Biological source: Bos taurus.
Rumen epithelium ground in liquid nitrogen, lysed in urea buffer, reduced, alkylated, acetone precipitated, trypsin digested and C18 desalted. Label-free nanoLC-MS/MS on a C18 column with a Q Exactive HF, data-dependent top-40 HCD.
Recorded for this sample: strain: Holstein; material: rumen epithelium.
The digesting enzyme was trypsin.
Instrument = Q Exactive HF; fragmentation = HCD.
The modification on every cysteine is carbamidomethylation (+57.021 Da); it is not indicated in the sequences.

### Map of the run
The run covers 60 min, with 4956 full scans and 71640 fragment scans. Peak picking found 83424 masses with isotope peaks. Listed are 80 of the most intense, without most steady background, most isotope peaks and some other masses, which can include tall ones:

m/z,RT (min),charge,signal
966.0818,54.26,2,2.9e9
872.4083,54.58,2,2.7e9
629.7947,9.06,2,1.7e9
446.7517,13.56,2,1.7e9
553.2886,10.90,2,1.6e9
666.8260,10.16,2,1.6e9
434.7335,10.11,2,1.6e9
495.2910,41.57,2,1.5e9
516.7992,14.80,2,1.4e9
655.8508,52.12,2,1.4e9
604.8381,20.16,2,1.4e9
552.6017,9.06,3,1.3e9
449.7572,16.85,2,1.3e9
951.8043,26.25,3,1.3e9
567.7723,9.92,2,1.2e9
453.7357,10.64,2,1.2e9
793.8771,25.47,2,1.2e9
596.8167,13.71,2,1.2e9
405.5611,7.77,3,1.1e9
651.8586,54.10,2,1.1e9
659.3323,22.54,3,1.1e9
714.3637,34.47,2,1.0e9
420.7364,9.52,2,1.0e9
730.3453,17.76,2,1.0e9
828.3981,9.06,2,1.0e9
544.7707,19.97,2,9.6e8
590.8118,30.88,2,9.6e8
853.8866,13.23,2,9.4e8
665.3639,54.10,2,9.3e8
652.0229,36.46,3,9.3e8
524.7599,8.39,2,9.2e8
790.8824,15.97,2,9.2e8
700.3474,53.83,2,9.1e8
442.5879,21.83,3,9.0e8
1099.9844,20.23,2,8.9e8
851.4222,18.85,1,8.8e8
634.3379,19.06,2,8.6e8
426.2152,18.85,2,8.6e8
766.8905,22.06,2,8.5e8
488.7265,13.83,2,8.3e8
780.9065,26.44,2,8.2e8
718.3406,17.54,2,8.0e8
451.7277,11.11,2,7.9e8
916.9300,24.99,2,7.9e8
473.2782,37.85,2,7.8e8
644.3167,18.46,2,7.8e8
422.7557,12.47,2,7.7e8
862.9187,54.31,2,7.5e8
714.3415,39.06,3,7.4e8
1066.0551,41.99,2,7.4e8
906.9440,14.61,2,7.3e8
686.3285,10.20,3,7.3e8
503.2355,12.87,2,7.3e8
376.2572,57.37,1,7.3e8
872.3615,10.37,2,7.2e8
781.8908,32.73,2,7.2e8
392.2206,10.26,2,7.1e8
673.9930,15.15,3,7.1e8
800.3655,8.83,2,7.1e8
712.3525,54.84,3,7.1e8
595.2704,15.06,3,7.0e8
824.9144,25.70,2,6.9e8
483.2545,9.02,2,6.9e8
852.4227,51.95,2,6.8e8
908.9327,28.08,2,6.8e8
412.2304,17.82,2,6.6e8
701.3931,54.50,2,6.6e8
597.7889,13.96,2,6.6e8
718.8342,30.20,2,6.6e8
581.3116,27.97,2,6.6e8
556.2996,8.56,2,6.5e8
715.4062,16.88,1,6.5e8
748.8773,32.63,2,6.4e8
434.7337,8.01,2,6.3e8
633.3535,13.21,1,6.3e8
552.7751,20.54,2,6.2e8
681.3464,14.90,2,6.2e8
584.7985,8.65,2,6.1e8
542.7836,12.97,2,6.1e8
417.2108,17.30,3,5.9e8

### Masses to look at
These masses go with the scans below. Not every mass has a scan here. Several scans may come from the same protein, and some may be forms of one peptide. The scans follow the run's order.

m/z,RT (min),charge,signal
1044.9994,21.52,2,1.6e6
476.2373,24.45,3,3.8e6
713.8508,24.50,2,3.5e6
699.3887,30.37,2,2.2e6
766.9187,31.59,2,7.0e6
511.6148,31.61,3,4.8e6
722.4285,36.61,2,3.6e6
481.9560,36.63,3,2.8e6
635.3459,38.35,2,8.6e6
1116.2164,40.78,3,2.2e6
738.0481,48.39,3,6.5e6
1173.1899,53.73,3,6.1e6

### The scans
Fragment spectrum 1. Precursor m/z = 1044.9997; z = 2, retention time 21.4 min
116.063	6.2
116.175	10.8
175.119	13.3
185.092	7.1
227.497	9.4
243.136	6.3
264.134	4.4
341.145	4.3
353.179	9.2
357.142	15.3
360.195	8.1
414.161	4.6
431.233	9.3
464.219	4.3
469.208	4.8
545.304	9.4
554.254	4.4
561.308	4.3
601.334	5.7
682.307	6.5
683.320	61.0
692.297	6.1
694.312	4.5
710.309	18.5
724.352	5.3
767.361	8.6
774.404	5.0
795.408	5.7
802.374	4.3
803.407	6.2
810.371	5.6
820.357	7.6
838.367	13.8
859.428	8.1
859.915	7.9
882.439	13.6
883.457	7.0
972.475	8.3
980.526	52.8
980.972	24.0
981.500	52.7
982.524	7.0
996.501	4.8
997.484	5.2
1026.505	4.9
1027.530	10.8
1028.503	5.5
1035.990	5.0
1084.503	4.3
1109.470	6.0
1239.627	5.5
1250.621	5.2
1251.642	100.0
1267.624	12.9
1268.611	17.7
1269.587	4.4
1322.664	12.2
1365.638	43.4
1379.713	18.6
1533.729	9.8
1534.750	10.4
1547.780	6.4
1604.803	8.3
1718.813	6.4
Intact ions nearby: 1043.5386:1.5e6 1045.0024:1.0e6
First choice: LEEPSPAPPSSDSPHADSLR, high
Labelled peaks: 175.12: y1 | 243.14: b2 | 353.18: int(PSPA) | 561.31: y5 | 683.32: y13^2 | 724.35: b7 | 767.36: y15^2 | 795.41: y7 | 802.37: y16-17^2 | 803.41: b8-18 | 882.44: y8 | 997.48: y9 | 1035.99: p-18^2 | 1084.50: y10 | 1268.61: y12 | 1365.64: y13 | 1533.73: y15

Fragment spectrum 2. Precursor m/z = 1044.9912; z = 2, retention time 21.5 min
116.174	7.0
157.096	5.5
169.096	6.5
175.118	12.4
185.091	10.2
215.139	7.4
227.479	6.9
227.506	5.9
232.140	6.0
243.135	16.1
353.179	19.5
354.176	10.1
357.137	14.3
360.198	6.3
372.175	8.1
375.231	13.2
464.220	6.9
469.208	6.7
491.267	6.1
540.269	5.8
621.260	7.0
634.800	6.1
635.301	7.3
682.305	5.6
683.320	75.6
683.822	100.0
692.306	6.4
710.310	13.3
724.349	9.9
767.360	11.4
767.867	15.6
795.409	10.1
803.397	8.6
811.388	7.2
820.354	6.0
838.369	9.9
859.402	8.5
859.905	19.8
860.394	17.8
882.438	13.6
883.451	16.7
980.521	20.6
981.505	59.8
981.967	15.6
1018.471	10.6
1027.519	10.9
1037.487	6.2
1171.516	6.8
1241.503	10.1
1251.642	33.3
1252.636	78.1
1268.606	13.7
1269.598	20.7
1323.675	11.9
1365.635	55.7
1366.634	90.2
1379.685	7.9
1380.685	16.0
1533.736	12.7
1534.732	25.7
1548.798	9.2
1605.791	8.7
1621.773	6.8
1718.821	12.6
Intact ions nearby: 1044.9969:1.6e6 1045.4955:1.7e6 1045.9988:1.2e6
Same precursor as scan 1 and at about the same time. Recurring here: scan 1's y1, y7, y8, y12, y13, y13^2, y15 and y15^2.
First choice: LEEPSPAPPSSDSPHADSLR, high
Labelled peaks: 175.12: y1 | 215.14: a2 | 243.14: b2 | 353.18: int(PSPA) | 372.18: b3 | 375.23: y3 | 634.80: y12^2 | 635.30: b6-18 | 683.32: y13^2 | 683.82: y13^2+i | 724.35: b7 | 767.36: y15^2 | 767.87: y15^2+i | 795.41: y7 | 803.40: b8-18 | 859.40: y17^2 | 882.44: y8 | 1171.52: y11 | 1268.61: y12 | 1269.60: y12+i | 1365.64: y13 | 1366.63: y13+i | 1533.74: y15

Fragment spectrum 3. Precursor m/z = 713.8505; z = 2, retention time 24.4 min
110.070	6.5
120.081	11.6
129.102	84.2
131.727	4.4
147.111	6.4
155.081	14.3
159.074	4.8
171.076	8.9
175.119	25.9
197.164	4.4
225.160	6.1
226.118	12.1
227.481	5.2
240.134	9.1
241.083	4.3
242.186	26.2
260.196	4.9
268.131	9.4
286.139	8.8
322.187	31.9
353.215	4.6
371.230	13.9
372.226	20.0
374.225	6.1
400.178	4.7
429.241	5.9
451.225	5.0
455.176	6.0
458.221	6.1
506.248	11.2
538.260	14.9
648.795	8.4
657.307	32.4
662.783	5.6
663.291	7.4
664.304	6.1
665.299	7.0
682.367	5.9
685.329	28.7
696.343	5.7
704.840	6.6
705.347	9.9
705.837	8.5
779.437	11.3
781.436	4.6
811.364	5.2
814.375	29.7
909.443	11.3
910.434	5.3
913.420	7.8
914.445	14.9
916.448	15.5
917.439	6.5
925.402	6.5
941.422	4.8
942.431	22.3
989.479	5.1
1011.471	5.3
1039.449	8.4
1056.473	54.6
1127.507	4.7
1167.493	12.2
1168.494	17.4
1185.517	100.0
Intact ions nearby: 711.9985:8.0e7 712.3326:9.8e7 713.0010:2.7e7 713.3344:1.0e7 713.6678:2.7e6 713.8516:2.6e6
First choice: LKENQEFSEFR, high
Labelled peaks: 120.08: F immonium | 175.12: y1 | 225.16: b2-17 | 242.19: b2 | 322.19: y2 | 353.22: b3-18 | 371.23: b3 | 451.23: y3 | 538.26: y4 | 648.80: y10-17^2 | 657.31: y10^2 | 685.33: y5 | 704.84: p-18^2 | 705.35: p-18^2+i | 814.38: y6 | 925.40: y7-17 | 942.43: y7 | 1039.45: y8-17 | 1056.47: y8 | 1168.49: y9-17 | 1185.52: y9

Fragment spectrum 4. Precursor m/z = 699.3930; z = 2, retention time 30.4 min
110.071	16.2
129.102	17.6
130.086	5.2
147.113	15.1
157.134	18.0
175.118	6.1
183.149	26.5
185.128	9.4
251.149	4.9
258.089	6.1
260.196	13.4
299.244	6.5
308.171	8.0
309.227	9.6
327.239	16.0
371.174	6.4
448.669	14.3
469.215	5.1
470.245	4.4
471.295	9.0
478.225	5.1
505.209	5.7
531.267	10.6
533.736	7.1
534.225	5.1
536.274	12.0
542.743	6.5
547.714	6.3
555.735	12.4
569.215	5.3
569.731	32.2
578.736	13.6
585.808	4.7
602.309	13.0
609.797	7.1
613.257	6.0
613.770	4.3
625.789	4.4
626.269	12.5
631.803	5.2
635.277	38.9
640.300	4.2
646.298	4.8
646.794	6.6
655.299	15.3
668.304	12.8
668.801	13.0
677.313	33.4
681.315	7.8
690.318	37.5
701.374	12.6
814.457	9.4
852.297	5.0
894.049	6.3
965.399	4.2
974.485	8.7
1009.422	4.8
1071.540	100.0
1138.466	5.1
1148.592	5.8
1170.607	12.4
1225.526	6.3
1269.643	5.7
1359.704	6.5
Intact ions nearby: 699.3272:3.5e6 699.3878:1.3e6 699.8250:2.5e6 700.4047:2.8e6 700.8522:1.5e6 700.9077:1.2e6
First choice: KVVPCLVAPMAGR, high
Labelled peaks: 175.12: y1 | 299.24: a3 | 309.23: b3-18 | 327.24: b3 | 371.17: int(PCL) | 470.25: int(VPCL) | 531.27: y5 | 536.27: y10^2 | 585.81: y11^2 | 602.31: y6 | 701.37: y7 | 814.46: y8 | 974.49: y9 | 1071.54: y10 | 1170.61: y11

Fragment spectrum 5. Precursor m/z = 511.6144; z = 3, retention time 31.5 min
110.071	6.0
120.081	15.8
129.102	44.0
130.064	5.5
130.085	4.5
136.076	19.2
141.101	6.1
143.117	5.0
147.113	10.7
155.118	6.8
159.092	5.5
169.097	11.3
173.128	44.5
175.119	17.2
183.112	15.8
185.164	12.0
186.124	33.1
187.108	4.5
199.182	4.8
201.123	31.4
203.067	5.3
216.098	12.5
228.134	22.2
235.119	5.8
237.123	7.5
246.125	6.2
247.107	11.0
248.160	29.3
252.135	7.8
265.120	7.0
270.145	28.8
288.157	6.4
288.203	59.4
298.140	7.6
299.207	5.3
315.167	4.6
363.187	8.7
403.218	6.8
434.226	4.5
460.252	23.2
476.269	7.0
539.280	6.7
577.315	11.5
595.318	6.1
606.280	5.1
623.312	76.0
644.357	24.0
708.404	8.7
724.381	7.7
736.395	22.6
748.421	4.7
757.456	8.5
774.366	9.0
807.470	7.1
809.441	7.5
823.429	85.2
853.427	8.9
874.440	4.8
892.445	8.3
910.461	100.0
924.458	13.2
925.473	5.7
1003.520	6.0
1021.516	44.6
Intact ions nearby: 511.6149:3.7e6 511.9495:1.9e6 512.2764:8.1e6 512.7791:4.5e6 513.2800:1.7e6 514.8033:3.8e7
First choice: GGLVGKPAEFTIDTK, high
Labelled peaks: 120.08: F immonium | 129.10: y1-18 | 130.09: y1-17 | 147.11: y1 | 228.13: b3 | 248.16: y2 | 298.14: int(PAE) | 363.19: y3 | 476.27: y4 | 577.32: y5 | 595.32: y11-17^2 | 644.36: y12-18^2 | 724.38: y6 | 809.44: b9 | 853.43: y7 | 924.46: y8 | 1003.52: y9-18 | 1021.52: y9

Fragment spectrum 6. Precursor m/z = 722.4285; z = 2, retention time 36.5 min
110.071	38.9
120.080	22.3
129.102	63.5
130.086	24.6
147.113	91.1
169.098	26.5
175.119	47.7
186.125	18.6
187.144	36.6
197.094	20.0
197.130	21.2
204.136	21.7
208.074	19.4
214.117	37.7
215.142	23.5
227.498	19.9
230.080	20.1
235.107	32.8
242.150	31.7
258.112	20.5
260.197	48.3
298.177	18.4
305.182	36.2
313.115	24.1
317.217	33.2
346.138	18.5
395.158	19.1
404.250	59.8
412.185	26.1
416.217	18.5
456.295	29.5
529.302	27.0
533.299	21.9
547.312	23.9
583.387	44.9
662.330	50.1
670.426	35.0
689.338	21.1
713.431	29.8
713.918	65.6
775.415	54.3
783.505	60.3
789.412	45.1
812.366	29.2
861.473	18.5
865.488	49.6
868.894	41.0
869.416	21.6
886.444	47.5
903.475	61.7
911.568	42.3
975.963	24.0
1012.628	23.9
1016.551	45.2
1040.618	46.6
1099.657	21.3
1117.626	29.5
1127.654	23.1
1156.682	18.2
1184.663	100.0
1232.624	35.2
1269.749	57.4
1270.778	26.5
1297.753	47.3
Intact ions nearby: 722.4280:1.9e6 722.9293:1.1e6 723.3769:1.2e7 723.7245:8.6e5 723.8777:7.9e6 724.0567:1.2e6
First choice: RLTVLSLQESGLK, high
Labelled peaks: 129.10: y1-18 | 130.09: y1-17 | 147.11: y1 | 260.20: y2 | 317.22: y3 | 404.25: y4 | 456.30: b8^2 | 533.30: y5 | 583.39: b5 | 670.43: b6 | 713.43: p-18^2 | 713.92: p-17^2 | 783.51: b7 | 861.47: y8 | 911.57: b8 | 1040.62: b9 | 1127.65: b10 | 1184.66: b11 | 1269.75: y12-18 | 1297.75: b12

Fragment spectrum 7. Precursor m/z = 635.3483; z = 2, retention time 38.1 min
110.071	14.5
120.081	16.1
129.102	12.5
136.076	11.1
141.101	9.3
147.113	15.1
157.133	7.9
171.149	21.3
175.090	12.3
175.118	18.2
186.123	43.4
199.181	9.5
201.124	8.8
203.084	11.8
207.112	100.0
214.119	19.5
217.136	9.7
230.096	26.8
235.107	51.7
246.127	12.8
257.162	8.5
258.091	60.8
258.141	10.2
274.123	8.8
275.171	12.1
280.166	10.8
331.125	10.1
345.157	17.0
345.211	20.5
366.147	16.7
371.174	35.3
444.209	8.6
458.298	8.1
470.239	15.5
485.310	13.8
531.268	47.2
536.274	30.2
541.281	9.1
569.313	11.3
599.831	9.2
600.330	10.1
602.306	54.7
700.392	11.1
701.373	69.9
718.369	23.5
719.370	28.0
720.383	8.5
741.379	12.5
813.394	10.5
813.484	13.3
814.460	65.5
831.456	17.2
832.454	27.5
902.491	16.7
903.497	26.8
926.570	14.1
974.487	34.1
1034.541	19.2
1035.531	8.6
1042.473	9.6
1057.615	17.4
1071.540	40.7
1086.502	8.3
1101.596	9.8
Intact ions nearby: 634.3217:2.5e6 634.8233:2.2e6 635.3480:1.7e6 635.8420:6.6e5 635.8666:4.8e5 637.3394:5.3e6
Against scan 4, the neutral mass is about 128.09 Da lighter. Recurring here: scan 4's y1, y5, y6, y7, y8, y9, y10 and y10^2.
First choice: VVPCLVAPMAGR, fairly high
Labelled peaks: 171.15: a2 | 175.12: y1 | 371.17: int(PCL) | 470.24: int(VPCL) | 531.27: y5 | 536.27: y10^2 | 541.28: int(PCLVA) | 569.31: b5 | 602.31: y6 | 701.37: y7 | 814.46: y8 | 974.49: y9 | 1071.54: y10
Looks chimeric with: NVMILTNPVAAK [z=2] - 147.11: y1 | 214.12: b2 | 345.16: b3 | 485.31: y5 | 700.39: y7 | 813.48: y8 | 926.57: y9

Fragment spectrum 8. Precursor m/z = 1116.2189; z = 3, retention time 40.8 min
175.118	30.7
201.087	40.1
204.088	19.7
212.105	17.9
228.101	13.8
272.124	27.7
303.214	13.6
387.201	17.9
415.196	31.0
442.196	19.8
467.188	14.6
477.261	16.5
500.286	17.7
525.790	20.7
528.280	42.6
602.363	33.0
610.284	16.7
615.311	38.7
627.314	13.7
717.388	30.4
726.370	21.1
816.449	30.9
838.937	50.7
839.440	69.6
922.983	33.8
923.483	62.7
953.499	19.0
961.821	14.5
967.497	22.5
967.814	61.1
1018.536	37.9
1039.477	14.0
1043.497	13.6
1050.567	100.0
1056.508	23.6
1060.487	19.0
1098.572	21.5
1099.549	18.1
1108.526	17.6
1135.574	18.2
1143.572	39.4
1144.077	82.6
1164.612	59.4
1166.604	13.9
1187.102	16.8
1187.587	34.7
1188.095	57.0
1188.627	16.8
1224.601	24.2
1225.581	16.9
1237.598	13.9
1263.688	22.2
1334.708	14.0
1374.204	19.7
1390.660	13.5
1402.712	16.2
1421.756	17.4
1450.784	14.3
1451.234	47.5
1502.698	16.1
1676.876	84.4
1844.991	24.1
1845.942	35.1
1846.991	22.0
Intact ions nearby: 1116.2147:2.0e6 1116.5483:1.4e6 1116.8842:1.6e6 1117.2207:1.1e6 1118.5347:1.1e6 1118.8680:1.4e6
First choice: AEASSPGPYLSPETN[Deamidated]PAPSASAVNPHVDLTNVR, low or AEASSPGPYLSPETNPAPSASAVNPHVDLTNVR at M+1, very low
The 1 Da shift has two readings: isotope or deamidation.
Labelled peaks under the best match: 175.12: y1 | 201.09: b2 | 272.12: b3 | 415.20: int(PGPY) | 477.26: y8^2 | 525.79: y9^2 | 528.28: int(PGPYL) | 602.36: y5 | 615.31: int(PGPYLS) | 717.39: y6 | 816.45: y7 | 838.94: y16^2 | 839.44: y16^2+i | 922.98: y18^2 | 923.48: y18^2+i | 953.50: y8 | 1050.57: y9 | 1060.49: b11 | 1135.57: y22-17^2 | 1144.08: y22^2 | 1164.61: y10 | 1187.59: y23^2 | 1188.10: y23^2+i | 1263.69: y11 | 1334.71: y12 | 1374.20: y26^2 | 1402.71: y27^2 | 1421.76: y13 | 1451.23: y28^2 | 1676.88: y16 | 1844.99: y18

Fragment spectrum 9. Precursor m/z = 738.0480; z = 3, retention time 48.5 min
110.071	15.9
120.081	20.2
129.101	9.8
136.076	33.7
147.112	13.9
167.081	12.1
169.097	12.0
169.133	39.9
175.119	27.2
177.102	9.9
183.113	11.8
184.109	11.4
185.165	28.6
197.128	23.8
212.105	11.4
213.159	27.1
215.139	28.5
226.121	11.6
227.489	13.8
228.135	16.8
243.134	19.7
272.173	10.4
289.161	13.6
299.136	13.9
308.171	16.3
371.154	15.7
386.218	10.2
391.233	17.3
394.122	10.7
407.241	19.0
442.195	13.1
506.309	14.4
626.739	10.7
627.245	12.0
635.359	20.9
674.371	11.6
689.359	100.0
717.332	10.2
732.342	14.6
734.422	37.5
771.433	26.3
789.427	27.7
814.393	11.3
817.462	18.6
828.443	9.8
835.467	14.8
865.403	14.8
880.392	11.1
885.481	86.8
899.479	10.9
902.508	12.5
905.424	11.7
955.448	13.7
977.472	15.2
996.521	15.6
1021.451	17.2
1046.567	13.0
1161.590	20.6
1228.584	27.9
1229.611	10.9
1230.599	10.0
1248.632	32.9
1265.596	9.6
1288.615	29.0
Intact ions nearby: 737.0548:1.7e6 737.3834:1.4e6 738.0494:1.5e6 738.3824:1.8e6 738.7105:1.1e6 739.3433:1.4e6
First choice: GLHVVEVTYDDVPVPNSPFK, high
Labelled peaks: 110.07: H immonium | 120.08: F immonium | 129.10: y1-18 | 136.08: Y immonium | 147.11: y1 | 299.14: int(PNS) | 308.17: b3 | 391.23: y3 | 394.12: int(YDD) | 407.24: b4 | 506.31: b5 | 635.36: b6 | 689.36: y6 | 734.42: b7 | 817.46: b8-18 | 835.47: b8 | 885.48: y8 | 1228.58: b11

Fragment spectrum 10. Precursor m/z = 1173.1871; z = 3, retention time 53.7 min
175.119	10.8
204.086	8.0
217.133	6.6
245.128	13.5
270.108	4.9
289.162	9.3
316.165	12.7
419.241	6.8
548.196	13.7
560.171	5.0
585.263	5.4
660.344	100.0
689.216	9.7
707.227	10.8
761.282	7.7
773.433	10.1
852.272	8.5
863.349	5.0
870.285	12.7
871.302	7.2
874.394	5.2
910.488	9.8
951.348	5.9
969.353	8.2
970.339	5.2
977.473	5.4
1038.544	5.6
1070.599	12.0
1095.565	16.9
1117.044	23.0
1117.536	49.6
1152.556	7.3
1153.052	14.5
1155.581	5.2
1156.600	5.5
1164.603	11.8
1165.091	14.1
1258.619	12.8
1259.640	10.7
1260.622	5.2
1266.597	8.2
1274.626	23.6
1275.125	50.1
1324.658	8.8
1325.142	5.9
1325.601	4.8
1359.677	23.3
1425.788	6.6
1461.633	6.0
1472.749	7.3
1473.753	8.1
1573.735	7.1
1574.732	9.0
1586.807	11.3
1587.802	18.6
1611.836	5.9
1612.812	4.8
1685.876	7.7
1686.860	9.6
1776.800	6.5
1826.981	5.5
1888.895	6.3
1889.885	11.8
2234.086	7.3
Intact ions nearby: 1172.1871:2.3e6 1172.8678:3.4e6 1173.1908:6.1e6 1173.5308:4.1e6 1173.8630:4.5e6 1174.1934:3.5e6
First choice: DGSCSAEYVPFAPGDYDVN[Deamidated]ITYGGAHIPGSPFR, medium
Labelled peaks: 175.12: y1 | 245.13: y4-17^2 | 270.11: int(PGD) | 316.17: int(PFA) | 419.24: y3 | 548.20: int(PGDYD) | 560.17: b6-18 | 585.26: int(PFAPGD) | 660.34: y6 | 689.22: b7-18 | 707.23: b7 | 773.43: y7 | 852.27: b8-18 | 870.29: b8 | 910.49: y8 | 951.35: b9-18 | 969.35: b9 | 1038.54: y10 | 1095.57: y11 | 1117.54: y21^2 | 1153.05: y22^2 | 1258.62: y12 | 1266.60: y24-17^2 | 1275.13: y24^2 | 1324.66: y25^2 | 1359.68: y13 | 1472.75: y14 | 1473.75: y14+i | 1587.80: y15 | 1686.86: y16 | 2234.09: y21

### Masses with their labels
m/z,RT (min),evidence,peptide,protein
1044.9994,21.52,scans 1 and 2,LEEPSPAPPSSDSPHADSLR,TJP1
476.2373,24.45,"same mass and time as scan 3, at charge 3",LKENQEFSEFR,NIPSNAP2
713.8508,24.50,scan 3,LKENQEFSEFR,NIPSNAP2
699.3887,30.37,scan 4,KVVPCLVAPMAGR,FLNB
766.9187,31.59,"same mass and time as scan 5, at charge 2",GGLVGKPAEFTIDTK,FLNB
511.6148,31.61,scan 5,GGLVGKPAEFTIDTK,FLNB
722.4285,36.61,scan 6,RLTVLSLQESGLK,FLNB
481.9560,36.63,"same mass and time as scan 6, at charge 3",RLTVLSLQESGLK,FLNB
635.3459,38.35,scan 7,VVPCLVAPMAGR,FLNB
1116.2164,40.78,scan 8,AEASSPGPYLSPETN[Deamidated]PAPSASAVNPHVDLTNVR (only a guess),"TJP1, if the peptide is right"
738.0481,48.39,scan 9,GLHVVEVTYDDVPVPNSPFK,FLNB
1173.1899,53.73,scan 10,DGSCSAEYVPFAPGDYDVN[Deamidated]ITYGGAHIPGSPFR (uncertain),"FLNB, if the peptide is right"

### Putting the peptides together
- Scans 4, 5, 6, 7 and 9: 5 peptides of Filamin B (FLNB, E1BKX7). These scans cover residues 987-999, 1052-1066, 1300-1319 and 2320-2332 of its 2633 residues. Scan 10 may belong here too.